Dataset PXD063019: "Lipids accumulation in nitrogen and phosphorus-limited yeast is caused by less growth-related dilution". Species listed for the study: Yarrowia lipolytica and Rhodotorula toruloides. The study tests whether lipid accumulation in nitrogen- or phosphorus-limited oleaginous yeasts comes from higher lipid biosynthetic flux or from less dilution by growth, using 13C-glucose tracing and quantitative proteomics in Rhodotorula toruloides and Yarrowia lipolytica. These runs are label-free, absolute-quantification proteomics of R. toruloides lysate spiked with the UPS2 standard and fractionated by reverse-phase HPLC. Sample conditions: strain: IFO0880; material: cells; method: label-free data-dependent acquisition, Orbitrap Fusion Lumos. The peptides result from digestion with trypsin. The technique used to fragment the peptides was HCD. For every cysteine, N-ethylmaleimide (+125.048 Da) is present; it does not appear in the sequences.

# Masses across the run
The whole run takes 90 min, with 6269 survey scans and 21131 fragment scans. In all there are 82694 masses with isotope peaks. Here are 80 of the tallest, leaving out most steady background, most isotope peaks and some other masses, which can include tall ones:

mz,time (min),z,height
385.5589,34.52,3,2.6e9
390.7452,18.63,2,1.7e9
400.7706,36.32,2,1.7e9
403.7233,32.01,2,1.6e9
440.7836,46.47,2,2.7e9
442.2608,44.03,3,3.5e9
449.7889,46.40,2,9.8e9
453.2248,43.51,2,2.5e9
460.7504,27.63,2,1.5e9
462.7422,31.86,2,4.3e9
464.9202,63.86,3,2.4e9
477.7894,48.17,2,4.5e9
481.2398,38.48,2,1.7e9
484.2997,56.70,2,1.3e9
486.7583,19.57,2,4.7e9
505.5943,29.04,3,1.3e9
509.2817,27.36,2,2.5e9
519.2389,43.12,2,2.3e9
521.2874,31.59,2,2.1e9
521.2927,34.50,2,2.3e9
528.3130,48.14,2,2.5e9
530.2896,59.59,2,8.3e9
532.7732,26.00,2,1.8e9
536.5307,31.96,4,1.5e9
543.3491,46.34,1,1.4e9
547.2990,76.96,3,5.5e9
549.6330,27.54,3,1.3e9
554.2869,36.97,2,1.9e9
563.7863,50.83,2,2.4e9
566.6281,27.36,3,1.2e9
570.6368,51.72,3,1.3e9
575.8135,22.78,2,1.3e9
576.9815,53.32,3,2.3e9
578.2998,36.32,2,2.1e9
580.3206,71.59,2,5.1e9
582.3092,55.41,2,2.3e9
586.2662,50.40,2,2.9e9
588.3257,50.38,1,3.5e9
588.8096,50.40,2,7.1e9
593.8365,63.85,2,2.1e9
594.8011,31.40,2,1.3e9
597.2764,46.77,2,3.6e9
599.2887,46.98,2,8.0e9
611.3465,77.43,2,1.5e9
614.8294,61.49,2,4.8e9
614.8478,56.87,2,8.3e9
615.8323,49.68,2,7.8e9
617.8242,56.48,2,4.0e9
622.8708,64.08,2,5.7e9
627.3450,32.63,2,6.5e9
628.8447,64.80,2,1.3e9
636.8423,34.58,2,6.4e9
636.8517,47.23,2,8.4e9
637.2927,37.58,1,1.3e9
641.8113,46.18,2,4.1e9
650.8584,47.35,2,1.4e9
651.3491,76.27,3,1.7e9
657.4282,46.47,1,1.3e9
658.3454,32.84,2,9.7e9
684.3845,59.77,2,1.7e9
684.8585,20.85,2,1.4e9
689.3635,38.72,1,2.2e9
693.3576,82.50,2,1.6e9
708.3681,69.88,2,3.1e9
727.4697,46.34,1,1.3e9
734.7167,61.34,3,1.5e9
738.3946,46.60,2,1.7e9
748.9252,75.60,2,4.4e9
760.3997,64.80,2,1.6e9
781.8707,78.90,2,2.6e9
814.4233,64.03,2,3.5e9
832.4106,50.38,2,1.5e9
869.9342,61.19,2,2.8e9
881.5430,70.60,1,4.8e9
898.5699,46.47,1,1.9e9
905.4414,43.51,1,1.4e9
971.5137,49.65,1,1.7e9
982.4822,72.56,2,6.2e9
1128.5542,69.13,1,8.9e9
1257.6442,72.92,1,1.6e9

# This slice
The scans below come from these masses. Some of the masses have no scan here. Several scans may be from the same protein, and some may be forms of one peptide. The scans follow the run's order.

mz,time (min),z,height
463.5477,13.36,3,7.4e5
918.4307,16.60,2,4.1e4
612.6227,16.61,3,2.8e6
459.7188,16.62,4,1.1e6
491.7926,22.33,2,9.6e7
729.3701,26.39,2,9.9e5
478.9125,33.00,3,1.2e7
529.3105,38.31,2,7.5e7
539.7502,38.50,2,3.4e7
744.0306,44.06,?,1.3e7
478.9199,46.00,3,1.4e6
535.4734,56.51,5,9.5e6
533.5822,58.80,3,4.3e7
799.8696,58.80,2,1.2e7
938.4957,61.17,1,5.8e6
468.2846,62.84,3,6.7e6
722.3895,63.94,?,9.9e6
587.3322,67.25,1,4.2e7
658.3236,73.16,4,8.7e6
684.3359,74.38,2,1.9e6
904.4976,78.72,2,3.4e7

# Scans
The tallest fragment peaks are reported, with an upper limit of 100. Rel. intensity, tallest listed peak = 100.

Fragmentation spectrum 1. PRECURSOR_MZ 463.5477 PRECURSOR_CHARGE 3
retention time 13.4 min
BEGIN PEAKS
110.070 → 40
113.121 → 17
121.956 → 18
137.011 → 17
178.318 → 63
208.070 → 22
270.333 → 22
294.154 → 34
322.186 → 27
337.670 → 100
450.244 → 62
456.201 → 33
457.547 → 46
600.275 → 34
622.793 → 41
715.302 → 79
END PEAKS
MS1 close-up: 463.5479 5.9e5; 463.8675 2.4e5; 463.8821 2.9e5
Peptide candidates:
1. GSSRPDDSHQFR, 99%
What each peak is: 337.670 y5 2+, 715.302 b7, 450.244 y3, 457.547 p-H2O 3+, 622.793 y10 2+, 110.070 H immonium, 294.154 y4 2+, 600.275 b6, 322.186 y2

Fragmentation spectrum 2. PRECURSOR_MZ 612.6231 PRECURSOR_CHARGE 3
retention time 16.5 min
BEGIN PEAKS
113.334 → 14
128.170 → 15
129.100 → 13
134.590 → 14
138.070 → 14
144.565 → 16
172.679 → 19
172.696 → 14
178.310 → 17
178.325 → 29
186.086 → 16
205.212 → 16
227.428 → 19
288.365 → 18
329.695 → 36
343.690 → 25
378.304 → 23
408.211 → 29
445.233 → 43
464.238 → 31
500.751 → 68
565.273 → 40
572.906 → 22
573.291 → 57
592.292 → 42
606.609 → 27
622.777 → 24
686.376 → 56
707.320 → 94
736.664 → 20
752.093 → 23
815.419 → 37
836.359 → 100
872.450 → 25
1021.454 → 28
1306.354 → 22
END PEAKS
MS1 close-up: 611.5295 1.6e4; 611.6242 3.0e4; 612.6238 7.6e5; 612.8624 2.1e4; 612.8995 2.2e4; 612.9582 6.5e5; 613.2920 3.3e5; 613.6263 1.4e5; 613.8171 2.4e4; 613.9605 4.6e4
Peptide candidates:
1. LHHGGALEGQEDGADTTK, 99%
What each peak is: 836.359 y8, 707.320 y7, 500.751 b10 2+, 573.291 b6, 686.376 b7, 445.233 b4, 592.292 y6, 565.273 b11 2+, 815.419 b8, 464.238 y4, 408.211 b8 2+, 1021.454 y10, 606.609 p-H2O 3+, 872.450 b9, 343.690 b7 2+, 622.777 b12 2+, 186.086 int(GQ)

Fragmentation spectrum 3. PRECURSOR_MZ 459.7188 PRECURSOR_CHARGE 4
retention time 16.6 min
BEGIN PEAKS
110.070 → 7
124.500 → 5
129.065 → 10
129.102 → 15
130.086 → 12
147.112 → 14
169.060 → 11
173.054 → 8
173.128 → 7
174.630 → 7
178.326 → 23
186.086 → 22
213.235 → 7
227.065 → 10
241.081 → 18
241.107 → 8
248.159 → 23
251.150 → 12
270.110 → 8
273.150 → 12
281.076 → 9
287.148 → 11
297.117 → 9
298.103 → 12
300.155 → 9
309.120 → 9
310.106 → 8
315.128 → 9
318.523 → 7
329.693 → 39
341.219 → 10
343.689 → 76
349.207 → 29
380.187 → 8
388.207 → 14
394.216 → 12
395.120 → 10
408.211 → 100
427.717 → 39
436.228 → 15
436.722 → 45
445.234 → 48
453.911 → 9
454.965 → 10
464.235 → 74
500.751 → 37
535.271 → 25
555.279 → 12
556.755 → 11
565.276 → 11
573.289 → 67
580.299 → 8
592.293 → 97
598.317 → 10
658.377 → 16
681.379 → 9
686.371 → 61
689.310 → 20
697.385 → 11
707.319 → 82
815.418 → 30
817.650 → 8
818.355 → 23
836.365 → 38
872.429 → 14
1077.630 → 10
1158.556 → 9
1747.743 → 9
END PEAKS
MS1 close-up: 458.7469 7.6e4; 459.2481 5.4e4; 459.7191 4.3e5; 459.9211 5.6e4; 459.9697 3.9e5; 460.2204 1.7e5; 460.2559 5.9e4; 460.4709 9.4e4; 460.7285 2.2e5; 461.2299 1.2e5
Same neutral mass as scan 2, at another charge and at about the same time. The peaks in common include scan 2's b8, b8 2+, b10 2+, b11 2+, y4, y6, y7 and y8.
Peptide candidates:
1. LHHGGALEGQEDGADTTK, 99%
What each peak is: 408.211 b8 2+, 592.293 y6, 707.319 y7, 343.689 b7 2+, 464.235 y4, 573.289 b6, 686.371 b7, 445.234 b4, 436.722 b9 2+, 427.717 b9-H2O 2+, 836.365 y8, 500.751 b10 2+, 815.418 b8, 349.207 y3, 535.271 y5, 248.159 y2, 818.355 y8-H2O, 186.086 int(GQ), 689.310 y7-H2O, 658.377 a7, 129.102 y1-H2O, 147.112 y1, 872.429 b9, 388.207 b3, 555.279 b6-H2O, 251.150 b2, 130.086 y1-NH3, 556.755 b11-NH3 2+, 565.276 b11 2+, 287.148 b6 2+, 129.065 int(GA), 315.128 int(EGQ), 297.117 int(EGQ-H2O), 300.155 int(LEG), 173.054 int(DG), 110.070 H immonium

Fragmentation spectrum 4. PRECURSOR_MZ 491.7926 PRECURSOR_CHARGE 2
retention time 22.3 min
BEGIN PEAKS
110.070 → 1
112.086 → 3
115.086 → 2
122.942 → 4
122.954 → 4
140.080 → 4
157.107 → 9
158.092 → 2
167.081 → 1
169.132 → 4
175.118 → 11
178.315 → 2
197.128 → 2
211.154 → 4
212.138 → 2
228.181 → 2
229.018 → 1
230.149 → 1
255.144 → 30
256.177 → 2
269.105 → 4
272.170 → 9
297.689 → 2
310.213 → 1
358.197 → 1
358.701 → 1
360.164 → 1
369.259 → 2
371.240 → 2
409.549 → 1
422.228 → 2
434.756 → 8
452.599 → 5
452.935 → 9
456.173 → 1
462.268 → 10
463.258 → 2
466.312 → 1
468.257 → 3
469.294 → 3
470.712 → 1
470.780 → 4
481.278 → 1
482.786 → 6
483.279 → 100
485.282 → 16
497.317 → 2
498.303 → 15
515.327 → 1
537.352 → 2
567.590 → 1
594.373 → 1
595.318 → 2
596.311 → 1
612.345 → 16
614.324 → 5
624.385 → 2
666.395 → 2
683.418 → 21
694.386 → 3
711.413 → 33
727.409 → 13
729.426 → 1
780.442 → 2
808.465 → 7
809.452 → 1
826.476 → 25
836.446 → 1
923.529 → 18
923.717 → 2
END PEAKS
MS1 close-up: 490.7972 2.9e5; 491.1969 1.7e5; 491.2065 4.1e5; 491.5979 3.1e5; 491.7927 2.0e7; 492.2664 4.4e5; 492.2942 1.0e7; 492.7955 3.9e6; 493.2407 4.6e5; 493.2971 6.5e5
Peptide candidates:
1. RVIENVPR, 99%
What each peak is: 483.279 p-NH3 2+, 711.413 b6, 255.144 y2-NH3, 826.476 y7, 683.418 a6, 485.282 y4, 612.345 b5, 498.303 b4, 727.409 y6, 175.118 y1, 157.107 y1-H2O, 272.170 y2, 808.465 b7, 482.786 p-H2O 2+, 614.324 y5, 169.132 int(VP-CO), 112.086 R-NH3 immonium, 694.386 b6-NH3, 468.257 y4-NH3, 595.318 b5-NH3, 158.092 y1-NH3, 197.128 int(VP), 369.259 b3, 256.177 b2, 371.240 y3, 228.181 a2, 596.311 y5-H2O, 809.452 y7-NH3, 481.278 b4-NH3

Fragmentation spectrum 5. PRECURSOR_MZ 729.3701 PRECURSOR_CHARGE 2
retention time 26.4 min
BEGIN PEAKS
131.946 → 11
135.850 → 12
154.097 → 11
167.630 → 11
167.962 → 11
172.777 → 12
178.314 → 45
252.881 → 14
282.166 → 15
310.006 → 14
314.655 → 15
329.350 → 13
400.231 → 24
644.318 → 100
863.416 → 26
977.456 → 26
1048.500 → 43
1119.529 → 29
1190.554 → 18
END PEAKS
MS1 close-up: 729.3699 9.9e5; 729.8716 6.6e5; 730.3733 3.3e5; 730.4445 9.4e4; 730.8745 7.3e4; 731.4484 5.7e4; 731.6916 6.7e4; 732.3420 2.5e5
Peptide candidates:
1. GLPAAANSSTSTPQR, 99%
What each peak is: 644.318 y13 2+, 1048.500 y10, 1119.529 y11, 977.456 y9, 863.416 y8, 400.231 y3, 1190.554 y12

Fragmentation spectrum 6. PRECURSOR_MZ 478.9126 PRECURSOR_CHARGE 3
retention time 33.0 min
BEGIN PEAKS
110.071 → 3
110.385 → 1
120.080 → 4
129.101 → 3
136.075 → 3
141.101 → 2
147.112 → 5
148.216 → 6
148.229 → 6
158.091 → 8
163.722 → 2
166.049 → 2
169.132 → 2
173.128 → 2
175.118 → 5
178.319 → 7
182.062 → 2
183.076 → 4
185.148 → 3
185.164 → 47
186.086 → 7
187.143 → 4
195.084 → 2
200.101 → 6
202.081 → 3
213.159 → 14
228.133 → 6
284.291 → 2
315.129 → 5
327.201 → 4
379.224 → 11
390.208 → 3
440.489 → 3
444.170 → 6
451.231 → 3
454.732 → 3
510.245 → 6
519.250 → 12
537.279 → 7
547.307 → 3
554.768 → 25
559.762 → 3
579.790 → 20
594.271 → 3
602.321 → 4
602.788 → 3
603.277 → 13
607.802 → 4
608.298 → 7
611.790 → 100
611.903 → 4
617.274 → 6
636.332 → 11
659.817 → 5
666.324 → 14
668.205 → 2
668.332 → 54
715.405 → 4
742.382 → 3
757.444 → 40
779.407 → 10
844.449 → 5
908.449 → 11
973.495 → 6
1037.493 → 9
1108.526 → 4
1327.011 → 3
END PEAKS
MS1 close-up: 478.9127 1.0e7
Peptide candidates:
1. VLNAEEIESM(ox)RK, 99%
What each peak is: 611.790 y10 2+, 668.332 y11 2+, 185.164 a2, 554.768 y9 2+, 579.790 y10-CH4SO 2+, 213.159 b2, 666.324 y5, 603.277 y10-NH3 2+, 519.250 y8 2+, 636.332 y11-CH4SO 2+, 908.449 y7, 779.407 y6, 1037.493 y8, 158.091 int(NA-CO), 537.279 y4, 186.086 int(NA), 228.133 int(LN), 444.170 int(NAEE), 510.245 y8-H2O 2+, 973.495 y8-CH4SO, 315.129 int(NAE), 147.112 y1, 659.817 y11-NH3 2+, 844.449 y7-CH4SO, 1108.526 y9, 327.201 b3, 602.321 y5-CH4SO, 715.405 y6-CH4SO, 602.788 y10-H2O 2+, 129.101 y1-H2O, 454.732 y7 2+, 390.208 y6 2+

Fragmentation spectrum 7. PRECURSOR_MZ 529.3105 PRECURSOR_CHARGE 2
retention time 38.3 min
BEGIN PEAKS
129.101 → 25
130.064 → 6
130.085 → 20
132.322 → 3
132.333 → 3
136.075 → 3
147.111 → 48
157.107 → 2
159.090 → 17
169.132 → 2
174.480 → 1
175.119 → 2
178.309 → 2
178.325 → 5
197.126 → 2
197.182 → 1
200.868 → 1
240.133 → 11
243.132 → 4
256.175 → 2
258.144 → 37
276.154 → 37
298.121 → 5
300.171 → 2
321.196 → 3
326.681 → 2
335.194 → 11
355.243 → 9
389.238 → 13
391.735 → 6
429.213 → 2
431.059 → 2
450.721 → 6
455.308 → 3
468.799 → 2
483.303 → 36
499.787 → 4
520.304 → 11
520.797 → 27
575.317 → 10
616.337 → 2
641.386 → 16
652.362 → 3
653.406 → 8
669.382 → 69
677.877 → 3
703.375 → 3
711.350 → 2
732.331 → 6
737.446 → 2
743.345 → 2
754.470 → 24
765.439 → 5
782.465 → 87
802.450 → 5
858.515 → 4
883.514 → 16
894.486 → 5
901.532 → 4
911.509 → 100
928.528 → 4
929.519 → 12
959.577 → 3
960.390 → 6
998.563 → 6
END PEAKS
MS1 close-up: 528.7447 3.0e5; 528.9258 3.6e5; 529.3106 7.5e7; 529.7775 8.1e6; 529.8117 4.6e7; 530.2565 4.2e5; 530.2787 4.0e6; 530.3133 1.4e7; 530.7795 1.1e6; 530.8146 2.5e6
Peptide candidates:
1. RVVQWLEK, 99%
What each peak is: 911.509 b7, 782.465 b6, 669.382 b5, 147.111 y1, 258.144 y2-H2O, 276.154 y2, 483.303 b4, 520.797 p-NH3 2+, 129.101 y1-H2O, 754.470 a6, 130.085 y1-NH3, 159.090 W immonium, 883.514 a7, 641.386 a5, 389.238 y3, 520.304 p-H2O 2+, 335.194 b5 2+, 575.317 y4, 355.243 b3, 391.735 b6 2+, 894.486 b7-NH3, 802.450 y6, 765.439 b6-NH3, 243.132 int(LE), 703.375 y5, 455.308 a4, 652.362 b5-NH3, 326.681 b5-NH3 2+, 256.175 b2, 429.213 int(WLE), 300.171 int(WL)

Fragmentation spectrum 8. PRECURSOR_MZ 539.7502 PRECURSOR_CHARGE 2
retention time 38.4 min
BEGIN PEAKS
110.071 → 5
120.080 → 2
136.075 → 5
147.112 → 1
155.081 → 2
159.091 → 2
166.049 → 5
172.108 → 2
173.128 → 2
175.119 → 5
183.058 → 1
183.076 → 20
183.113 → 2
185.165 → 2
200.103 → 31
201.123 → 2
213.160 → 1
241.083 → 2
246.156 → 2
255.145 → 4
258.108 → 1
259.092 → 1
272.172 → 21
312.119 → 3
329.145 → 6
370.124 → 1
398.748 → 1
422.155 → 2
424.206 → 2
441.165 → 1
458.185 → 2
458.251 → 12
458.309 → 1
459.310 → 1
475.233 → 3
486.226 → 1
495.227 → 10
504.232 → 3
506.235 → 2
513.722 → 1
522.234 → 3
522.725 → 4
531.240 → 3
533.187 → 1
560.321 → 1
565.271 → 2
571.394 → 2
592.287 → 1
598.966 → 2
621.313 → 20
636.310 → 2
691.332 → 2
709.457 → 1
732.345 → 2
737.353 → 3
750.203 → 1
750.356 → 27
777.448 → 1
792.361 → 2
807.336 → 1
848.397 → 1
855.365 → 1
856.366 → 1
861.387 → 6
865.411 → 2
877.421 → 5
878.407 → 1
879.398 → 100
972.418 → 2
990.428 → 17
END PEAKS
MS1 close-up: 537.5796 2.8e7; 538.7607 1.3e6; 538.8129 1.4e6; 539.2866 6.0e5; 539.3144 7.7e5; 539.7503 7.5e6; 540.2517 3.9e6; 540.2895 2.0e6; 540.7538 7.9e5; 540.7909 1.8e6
Peptide candidates:
1. AQEEYWPR, 99%
What each peak is: 879.398 y6, 200.103 b2, 750.356 y5, 272.172 y2, 621.313 y4, 183.076 b2-NH3, 990.428 y7-NH3, 458.251 y3, 495.227 y7-H2O 2+, 861.387 y6-H2O, 329.145 b3, 136.075 Y immonium, 175.119 y1, 255.145 y2-NH3, 504.232 y7 2+, 531.240 p-NH3 2+, 312.119 b3-NH3, 159.091 W immonium, 422.155 int(EEY), 241.083 int(EE-H2O), 732.345 y5-H2O, 172.108 a2, 458.185 b4, 259.092 int(EE), 441.165 b4-NH3, 807.336 b6, 258.108 int(QE)

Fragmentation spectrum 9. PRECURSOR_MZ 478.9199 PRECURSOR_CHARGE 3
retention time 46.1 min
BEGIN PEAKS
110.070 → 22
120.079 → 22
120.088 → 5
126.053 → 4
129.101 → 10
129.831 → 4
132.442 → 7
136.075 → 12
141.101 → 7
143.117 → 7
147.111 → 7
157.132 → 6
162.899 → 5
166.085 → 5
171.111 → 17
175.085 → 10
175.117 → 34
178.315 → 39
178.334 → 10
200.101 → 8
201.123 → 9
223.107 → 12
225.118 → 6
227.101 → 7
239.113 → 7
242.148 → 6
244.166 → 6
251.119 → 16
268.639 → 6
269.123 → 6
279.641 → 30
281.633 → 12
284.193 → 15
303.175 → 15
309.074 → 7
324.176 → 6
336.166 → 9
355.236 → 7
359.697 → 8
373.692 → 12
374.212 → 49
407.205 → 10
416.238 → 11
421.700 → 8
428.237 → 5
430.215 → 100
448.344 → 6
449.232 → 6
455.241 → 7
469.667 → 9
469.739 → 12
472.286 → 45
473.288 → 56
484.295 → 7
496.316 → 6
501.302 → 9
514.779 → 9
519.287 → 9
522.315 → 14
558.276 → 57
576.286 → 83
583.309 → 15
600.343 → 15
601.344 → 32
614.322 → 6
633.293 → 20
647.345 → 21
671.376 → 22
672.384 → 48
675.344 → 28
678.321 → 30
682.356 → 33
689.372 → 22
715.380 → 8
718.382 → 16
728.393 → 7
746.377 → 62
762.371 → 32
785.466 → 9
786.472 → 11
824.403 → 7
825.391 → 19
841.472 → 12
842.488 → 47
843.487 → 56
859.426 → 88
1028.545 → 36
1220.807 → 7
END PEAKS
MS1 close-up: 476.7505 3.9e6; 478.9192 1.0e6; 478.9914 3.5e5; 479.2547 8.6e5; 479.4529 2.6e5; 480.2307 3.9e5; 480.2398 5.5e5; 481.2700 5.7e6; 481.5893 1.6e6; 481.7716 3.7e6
Peptide candidates:
1. APTHPELLW(ox)AQR, 90%
What each peak is: 576.286 y4, 746.377 b7, 558.276 y4-H2O, 374.212 y3, 1028.545 y8, 175.117 y1, 682.356 y11 2+, 675.344 int(PTHPEL), 110.070 H immonium, 689.372 y5, 633.293 b6, 718.382 a7, 583.309 y9 2+, 303.175 y2, 373.692 b7 2+, 407.205 b4, 336.166 int(PTH), 514.779 y8 2+, 141.101 a2, 455.241 y11 3+, 242.148 a3

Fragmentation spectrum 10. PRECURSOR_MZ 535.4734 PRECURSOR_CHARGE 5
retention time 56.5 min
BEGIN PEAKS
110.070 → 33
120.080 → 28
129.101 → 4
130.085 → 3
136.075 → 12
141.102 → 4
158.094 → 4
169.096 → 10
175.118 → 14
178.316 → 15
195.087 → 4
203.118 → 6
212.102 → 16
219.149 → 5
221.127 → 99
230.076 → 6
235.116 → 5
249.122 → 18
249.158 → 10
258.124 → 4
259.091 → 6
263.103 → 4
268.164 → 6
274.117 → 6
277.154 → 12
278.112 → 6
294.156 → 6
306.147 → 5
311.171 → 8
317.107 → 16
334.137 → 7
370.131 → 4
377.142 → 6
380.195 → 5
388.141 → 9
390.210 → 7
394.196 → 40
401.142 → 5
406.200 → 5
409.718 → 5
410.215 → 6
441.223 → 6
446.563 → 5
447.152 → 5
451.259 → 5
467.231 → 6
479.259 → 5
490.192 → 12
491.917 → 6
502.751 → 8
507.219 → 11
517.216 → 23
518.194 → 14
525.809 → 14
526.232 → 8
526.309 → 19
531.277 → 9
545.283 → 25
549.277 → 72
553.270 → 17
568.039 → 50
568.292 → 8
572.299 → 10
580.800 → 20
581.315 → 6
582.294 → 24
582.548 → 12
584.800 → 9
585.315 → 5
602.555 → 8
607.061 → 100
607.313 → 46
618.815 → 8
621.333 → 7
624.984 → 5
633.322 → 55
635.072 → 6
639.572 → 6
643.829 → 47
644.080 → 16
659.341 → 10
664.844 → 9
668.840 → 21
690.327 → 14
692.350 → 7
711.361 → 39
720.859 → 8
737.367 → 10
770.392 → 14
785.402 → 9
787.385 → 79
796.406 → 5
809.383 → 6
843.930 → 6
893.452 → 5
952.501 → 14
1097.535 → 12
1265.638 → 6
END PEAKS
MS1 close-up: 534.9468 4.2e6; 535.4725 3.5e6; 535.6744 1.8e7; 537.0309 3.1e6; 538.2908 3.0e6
Peptide candidates:
1. TFVGHGVNQLFHAPAPNVPHYAGSR, 99%
What each peak is: 221.127 a2, 787.385 y7, 549.277 y10 2+, 633.322 y12 2+, 394.196 y7 2+, 711.361 y20 3+, 110.070 H immonium, 120.080 F immonium, 545.283 int(PNVPH), 668.840 y13 2+, 249.122 b2, 553.270 y5, 212.102 int(PN), 690.327 y6, 175.118 y1, 136.075 Y immonium, 1097.535 y10, 659.341 y18 3+, 169.096 int(AP), 737.367 y14 2+, 584.800 y11 2+, 311.171 int(PNV), 390.210 y4, 692.350 y19 3+, 1265.638 y12, 441.223 int(FVGH), 294.156 int(VGH), 491.917 y14 3+, 380.195 int(PAPN), 446.563 b12 3+, 479.259 int(PAPNV), 158.094 y1-NH3, 141.102 int(AP-CO), 195.087 int(GH)

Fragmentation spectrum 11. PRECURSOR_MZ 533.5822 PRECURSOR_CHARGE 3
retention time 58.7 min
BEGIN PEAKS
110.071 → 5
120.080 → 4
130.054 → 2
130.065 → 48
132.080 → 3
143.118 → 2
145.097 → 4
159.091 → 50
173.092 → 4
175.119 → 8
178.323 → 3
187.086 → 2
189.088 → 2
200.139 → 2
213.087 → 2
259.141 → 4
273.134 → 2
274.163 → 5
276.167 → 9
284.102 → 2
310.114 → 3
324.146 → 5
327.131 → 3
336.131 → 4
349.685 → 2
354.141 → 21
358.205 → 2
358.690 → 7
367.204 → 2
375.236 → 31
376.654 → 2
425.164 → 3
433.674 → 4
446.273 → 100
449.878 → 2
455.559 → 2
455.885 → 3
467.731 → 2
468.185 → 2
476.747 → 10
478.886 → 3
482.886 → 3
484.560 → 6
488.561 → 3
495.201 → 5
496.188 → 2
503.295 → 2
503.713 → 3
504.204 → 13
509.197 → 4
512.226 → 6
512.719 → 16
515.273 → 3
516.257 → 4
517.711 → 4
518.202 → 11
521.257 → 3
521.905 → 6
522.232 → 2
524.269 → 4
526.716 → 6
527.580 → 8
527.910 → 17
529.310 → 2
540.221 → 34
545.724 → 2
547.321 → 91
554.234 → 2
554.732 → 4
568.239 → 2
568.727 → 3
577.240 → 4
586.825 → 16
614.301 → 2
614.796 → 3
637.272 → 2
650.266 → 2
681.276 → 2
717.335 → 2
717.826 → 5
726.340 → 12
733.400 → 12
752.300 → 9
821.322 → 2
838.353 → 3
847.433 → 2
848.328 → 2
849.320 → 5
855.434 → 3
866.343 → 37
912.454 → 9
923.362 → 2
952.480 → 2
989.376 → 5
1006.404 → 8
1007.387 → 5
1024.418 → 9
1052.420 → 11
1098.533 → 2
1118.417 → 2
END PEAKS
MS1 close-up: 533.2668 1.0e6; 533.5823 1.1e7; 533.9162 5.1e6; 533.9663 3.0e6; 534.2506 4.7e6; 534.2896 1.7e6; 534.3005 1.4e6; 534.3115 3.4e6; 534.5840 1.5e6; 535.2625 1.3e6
Peptide candidates:
1. DTHWPDNWTAVTR, 99%
What each peak is: 446.273 y4, 547.321 y5, 159.091 W immonium, 866.343 b7, 540.221 b4, 375.236 y3, 354.141 b3, 527.910 p-NH3 3+, 733.400 y6, 1052.420 b8, 518.202 b8-NH3 2+, 276.167 y2, 752.300 b6, 527.580 p-H2O 3+, 175.119 y1, 358.690 y6-NH3 2+, 526.716 b8 2+, 512.226 a4, 849.320 b7-NH3, 110.071 H immonium, 274.163 y5 2+, 324.146 int(HW), 259.141 y2-NH3, 145.097 int(TA-CO), 577.240 b9 2+, 336.131 b3-H2O, 517.711 b8-H2O 2+, 173.092 int(TA), 433.674 b7 2+, 568.727 b9-NH3 2+, 327.131 int(PDN), 614.796 y10-NH3 2+, 838.353 a7, 425.164 b7-NH3 2+, 521.257 y9-H2O 2+, 367.204 y6 2+, 637.272 b5, 614.301 y10-H2O 2+, 213.087 int(PD), 848.328 b7-H2O, 358.205 y3-NH3, 189.088 a2, 529.310 y5-H2O, 376.654 b6 2+, 568.239 b9-H2O 2+

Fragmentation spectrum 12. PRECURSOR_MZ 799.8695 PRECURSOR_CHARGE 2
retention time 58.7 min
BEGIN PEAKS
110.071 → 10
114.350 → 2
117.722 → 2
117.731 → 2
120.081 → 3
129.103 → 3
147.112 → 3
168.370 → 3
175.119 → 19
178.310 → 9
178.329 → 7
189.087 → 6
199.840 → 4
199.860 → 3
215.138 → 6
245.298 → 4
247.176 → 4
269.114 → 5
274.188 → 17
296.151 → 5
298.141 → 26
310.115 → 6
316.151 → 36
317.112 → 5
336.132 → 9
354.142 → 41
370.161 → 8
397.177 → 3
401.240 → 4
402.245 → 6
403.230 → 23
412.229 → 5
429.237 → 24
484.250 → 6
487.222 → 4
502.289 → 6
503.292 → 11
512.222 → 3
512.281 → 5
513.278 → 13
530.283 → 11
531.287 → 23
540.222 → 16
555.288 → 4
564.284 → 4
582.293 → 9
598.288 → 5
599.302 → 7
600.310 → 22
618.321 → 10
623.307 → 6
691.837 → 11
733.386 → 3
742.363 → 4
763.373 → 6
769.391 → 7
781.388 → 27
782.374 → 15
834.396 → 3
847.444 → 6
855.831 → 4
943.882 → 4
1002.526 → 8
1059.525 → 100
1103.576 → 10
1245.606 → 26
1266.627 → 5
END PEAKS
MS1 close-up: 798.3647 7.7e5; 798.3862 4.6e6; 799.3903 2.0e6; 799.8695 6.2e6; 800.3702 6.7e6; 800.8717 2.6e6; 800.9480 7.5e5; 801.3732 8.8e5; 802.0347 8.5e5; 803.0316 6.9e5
The same neutral mass as scan 11, at another charge and at about the same time. Recurring here: that scan's b3, b4 and y1.
Peptide candidates:
1. DTHWPDNWTAVTR, 99%
What each peak is: 1059.525 y9, 354.142 b3, 1245.606 y10, 175.119 y1, 540.222 b4, 691.837 y11 2+, 110.071 H immonium, 336.132 b3-H2O, 847.444 y7, 623.307 y10 2+, 189.087 a2, 742.363 y12 2+

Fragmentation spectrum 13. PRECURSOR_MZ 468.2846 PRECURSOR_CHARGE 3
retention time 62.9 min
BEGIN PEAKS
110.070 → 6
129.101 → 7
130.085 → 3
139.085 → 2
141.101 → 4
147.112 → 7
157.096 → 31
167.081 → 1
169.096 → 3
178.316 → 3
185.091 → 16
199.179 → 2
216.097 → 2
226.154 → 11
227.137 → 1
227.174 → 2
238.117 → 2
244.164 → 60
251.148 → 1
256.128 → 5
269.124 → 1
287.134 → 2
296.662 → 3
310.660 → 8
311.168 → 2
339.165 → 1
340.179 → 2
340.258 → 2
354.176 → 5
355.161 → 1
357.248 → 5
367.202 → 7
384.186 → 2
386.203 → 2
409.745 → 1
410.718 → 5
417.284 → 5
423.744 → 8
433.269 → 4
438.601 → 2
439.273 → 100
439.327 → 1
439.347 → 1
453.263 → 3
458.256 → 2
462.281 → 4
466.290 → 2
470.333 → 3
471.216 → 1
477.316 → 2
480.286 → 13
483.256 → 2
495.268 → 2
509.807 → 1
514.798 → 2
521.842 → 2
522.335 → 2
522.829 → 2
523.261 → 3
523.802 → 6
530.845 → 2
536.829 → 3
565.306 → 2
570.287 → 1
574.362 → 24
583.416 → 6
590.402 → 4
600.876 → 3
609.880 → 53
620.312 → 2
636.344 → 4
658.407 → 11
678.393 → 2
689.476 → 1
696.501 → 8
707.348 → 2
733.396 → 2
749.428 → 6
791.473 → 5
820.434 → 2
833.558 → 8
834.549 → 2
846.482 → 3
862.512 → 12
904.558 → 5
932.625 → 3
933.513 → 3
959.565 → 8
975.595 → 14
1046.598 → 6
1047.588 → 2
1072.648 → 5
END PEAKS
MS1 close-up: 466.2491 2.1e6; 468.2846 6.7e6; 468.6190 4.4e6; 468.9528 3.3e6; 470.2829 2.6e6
Peptide candidates:
1. SPASQVHLLLIPK, 99%
What each peak is: 439.273 y12 3+, 244.164 y2, 609.880 y11 2+, 157.096 a2, 574.362 y10 2+, 185.091 b2, 658.407 y12 2+, 226.154 y2-H2O, 833.558 y7, 696.501 y6, 129.101 y1-H2O, 147.112 y1, 583.416 y5, 110.070 H immonium, 1046.598 b10, 523.802 b10 2+, 410.718 b8 2+, 354.176 b7 2+, 357.248 y3, 256.128 b3, 417.284 y7 2+, 462.281 p-H2O 3+, 141.101 int(PA-CO), 933.513 b9, 600.876 y11-H2O 2+, 932.625 y8, 169.096 int(PA), 470.333 y4, 130.085 y1-NH3, 340.258 int(LLL), 530.845 y9 2+, 514.798 b10-H2O 2+, 620.312 int(PASQVH), 483.256 int(PASQV), 238.117 b3-H2O, 287.134 int(ASQ), 216.097 int(SQ), 477.316 int(HLLL), 384.186 int(PASQ), 522.335 y9-NH3 2+, 707.348 b7, 227.174 int(LL), 199.179 int(LL-CO), 386.203 int(ASQV), 820.434 b8, 458.256 b9-H2O 2+, 167.081 b2-H2O, 227.137 y2-NH3, 471.216 b5, 269.124 int(ASQ-H2O), 570.287 b6, 251.148 int(HL)

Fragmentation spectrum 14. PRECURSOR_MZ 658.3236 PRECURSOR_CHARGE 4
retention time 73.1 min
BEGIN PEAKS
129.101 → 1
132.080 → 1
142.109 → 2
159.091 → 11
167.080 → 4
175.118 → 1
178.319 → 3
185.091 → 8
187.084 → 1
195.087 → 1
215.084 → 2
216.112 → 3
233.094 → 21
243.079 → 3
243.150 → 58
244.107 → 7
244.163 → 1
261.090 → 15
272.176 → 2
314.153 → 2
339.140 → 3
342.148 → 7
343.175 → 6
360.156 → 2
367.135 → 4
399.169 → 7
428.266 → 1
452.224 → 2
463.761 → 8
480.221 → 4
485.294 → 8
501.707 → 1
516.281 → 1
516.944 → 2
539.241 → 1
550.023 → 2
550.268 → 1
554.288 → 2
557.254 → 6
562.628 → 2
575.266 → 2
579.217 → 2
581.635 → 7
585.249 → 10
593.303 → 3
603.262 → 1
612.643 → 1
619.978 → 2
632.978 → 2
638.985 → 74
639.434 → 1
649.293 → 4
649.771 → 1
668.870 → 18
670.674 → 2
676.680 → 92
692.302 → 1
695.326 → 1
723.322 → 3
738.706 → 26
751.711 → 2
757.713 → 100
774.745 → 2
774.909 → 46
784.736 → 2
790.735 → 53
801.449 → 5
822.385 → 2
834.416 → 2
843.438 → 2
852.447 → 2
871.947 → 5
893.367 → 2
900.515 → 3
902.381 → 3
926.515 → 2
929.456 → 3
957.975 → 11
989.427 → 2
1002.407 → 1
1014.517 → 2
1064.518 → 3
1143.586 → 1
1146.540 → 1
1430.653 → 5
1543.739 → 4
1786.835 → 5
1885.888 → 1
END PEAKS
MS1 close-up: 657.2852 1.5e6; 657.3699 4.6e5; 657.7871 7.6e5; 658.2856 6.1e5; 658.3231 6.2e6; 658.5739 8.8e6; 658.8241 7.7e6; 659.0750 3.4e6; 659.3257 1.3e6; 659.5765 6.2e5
Peptide candidates:
1. EMVGWIGDGHPDPVVDGVLGDPGRR, 99%
What each peak is: 757.713 y22 3+, 676.680 y20 3+, 638.985 y19 3+, 243.150 y4 2+, 790.735 y23 3+, 774.909 y15 2+, 738.706 y21 3+, 233.094 a2, 668.870 y13 2+, 261.090 b2, 159.091 W immonium, 957.975 y19 2+, 585.249 b5-H2O, 485.294 y4, 463.761 y9 2+, 399.169 b4-H2O, 244.107 int(GW), 581.635 y17 3+, 342.148 b3-H2O, 343.175 int(VGW), 871.947 y17 2+, 367.135 int(GDGH), 243.079 b2-H2O, 929.456 y18 2+, 216.112 int(GW-CO), 593.303 y23 4+, 843.438 y16 2+, 1014.517 y20 2+, 619.978 y18 3+, 360.156 b3, 562.628 y16 3+, 516.944 y15 3+, 926.515 y9, 834.416 y24 3+, 575.266 a5, 603.262 b5, 195.087 int(GH), 175.118 y1

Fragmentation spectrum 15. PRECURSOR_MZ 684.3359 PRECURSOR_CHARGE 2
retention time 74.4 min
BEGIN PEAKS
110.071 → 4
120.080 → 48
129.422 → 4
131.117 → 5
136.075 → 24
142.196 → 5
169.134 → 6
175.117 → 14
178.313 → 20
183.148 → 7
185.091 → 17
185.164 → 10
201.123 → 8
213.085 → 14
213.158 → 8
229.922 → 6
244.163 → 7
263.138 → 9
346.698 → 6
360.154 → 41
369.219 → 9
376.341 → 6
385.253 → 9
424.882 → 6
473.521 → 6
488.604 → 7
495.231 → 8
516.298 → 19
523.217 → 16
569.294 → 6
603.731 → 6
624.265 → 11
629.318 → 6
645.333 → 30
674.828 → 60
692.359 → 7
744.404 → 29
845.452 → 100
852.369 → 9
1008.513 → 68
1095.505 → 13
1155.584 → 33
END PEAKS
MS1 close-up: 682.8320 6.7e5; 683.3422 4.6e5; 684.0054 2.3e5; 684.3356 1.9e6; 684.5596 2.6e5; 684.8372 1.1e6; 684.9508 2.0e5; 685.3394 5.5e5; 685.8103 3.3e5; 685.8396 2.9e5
Peptide candidates:
1. DPFYTVEMPIR, 99%
What each peak is: 845.452 y7, 1008.513 y8, 120.080 F immonium, 360.154 b3, 1155.584 y9, 645.333 y5, 744.404 y6, 136.075 Y immonium, 516.298 y4, 185.091 a2, 523.217 b4, 213.085 b2, 175.117 y1, 624.265 b5, 852.369 b7, 385.253 y3, 201.123 int(TV), 569.294 y9-H2O 2+

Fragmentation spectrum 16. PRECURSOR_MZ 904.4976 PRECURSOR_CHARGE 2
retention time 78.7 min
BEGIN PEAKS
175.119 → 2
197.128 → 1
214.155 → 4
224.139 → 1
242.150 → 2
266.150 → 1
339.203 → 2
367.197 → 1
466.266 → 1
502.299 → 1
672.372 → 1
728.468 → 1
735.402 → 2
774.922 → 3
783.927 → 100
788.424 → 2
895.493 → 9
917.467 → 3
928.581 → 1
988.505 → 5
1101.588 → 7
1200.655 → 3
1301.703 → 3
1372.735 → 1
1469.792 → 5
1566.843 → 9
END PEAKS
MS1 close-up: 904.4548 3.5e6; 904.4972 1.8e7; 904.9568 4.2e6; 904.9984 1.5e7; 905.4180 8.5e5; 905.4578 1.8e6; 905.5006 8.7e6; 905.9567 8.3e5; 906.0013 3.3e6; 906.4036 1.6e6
Peptide candidates:
1. QLPPATVLAESQAVLDR, 99%
What each peak is: 783.927 y15 2+, 895.493 p-H2O 2+, 1566.843 y15, 1101.588 y10, 1469.792 y14, 988.505 y9, 214.155 a2, 774.922 y15-H2O 2+, 1301.703 y12, 1200.655 y11, 917.467 y8, 242.150 b2, 788.424 y7, 175.119 y1, 735.402 y14 2+, 339.203 b3, 502.299 y4, 1372.735 y13, 266.150 int(PPA), 367.197 int(PPAT), 466.266 int(PPATV), 224.139 b2-H2O

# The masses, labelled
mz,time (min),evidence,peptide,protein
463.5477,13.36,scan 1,GSSRPDDSHQFR,HIT-like domain-containing protein (A0A2T0ACJ6)
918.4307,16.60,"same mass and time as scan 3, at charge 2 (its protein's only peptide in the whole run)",LHHGGALEGQEDGADTTK,Ribosomal RNA-processing protein 7 C-terminal domain-containing protein (A0A0K3CVS7) (rests on one peptide)
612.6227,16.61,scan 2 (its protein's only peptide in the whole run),LHHGGALEGQEDGADTTK,Ribosomal RNA-processing protein 7 C-terminal domain-containing protein (A0A0K3CVS7) (rests on one peptide)
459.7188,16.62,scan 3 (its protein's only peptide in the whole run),LHHGGALEGQEDGADTTK,Ribosomal RNA-processing protein 7 C-terminal domain-containing protein (A0A0K3CVS7) (rests on one peptide)
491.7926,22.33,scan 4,RVIENVPR,Histone deacetylase interacting domain-containing protein (A0A2T0A540)
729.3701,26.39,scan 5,GLPAAANSSTSTPQR,Methionine aminopeptidase (A0A0K3CER6)
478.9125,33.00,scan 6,VLNAEEIESM(ox)RK,Methionine aminopeptidase (A0A0K3CER6)
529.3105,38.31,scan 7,RVVQWLEK,Histone deacetylase interacting domain-containing protein (A0A2T0A540)
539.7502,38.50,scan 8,AQEEYWPR,RHTO0S03e07624g1_1 (A0A061AL15)
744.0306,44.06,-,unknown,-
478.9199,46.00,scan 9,APTHPELLW(ox)AQR,RHTO0S03e07624g1_1 (A0A061AL15)
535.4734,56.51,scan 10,TFVGHGVNQLFHAPAPNVPHYAGSR,Methionine aminopeptidase (A0A0K3CER6)
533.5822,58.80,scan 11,DTHWPDNWTAVTR,Methionine aminopeptidase (A0A0K3CER6)
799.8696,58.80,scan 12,DTHWPDNWTAVTR,Methionine aminopeptidase (A0A0K3CER6)
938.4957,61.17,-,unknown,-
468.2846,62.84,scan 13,SPASQVHLLLIPK,HIT-like domain-containing protein (A0A2T0ACJ6)
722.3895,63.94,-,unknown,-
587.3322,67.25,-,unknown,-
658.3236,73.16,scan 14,EMVGWIGDGHPDPVVDGVLGDPGRR,Histone deacetylase interacting domain-containing protein (A0A2T0A540)
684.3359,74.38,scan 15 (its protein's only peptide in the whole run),DPFYTVEMPIR,Trafficking protein particle complex subunit (A0A511KGJ9) (rests on one peptide)
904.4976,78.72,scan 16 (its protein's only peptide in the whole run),QLPPATVLAESQAVLDR,5-formyltetrahydrofolate cyclo-ligase (A0A2T0AGM5) (rests on one peptide)

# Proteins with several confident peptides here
- Scans 1 and 13: 2 peptides of HIT-like domain-containing protein (AAT19DRAFT_12747, A0A2T0ACJ6). These scans cover residues 69-80 and 132-144 of its 263 residues.
- Scans 4, 7 and 14: 3 peptides of Histone deacetylase interacting domain-containing protein (AAT19DRAFT_15878, A0A2T0A540). These scans cover residues 545-569, 579-586 and 1396-1403 of its 1481 residues.
- Scans 5, 6, 10, 11 and 12: 4 peptides of Methionine aminopeptidase (FGENESH: predicted gene_7.460, A0A0K3CER6). These scans cover residues 18-32, 153-164, 314-338 and 362-374 of its 423 residues.
- Scans 8 and 9: 2 peptides of RHTO0S03e07624g1_1 (RHTO0S_03e07624g, A0A061AL15). These scans cover residues 2-13 and 100-107 of its 240 residues.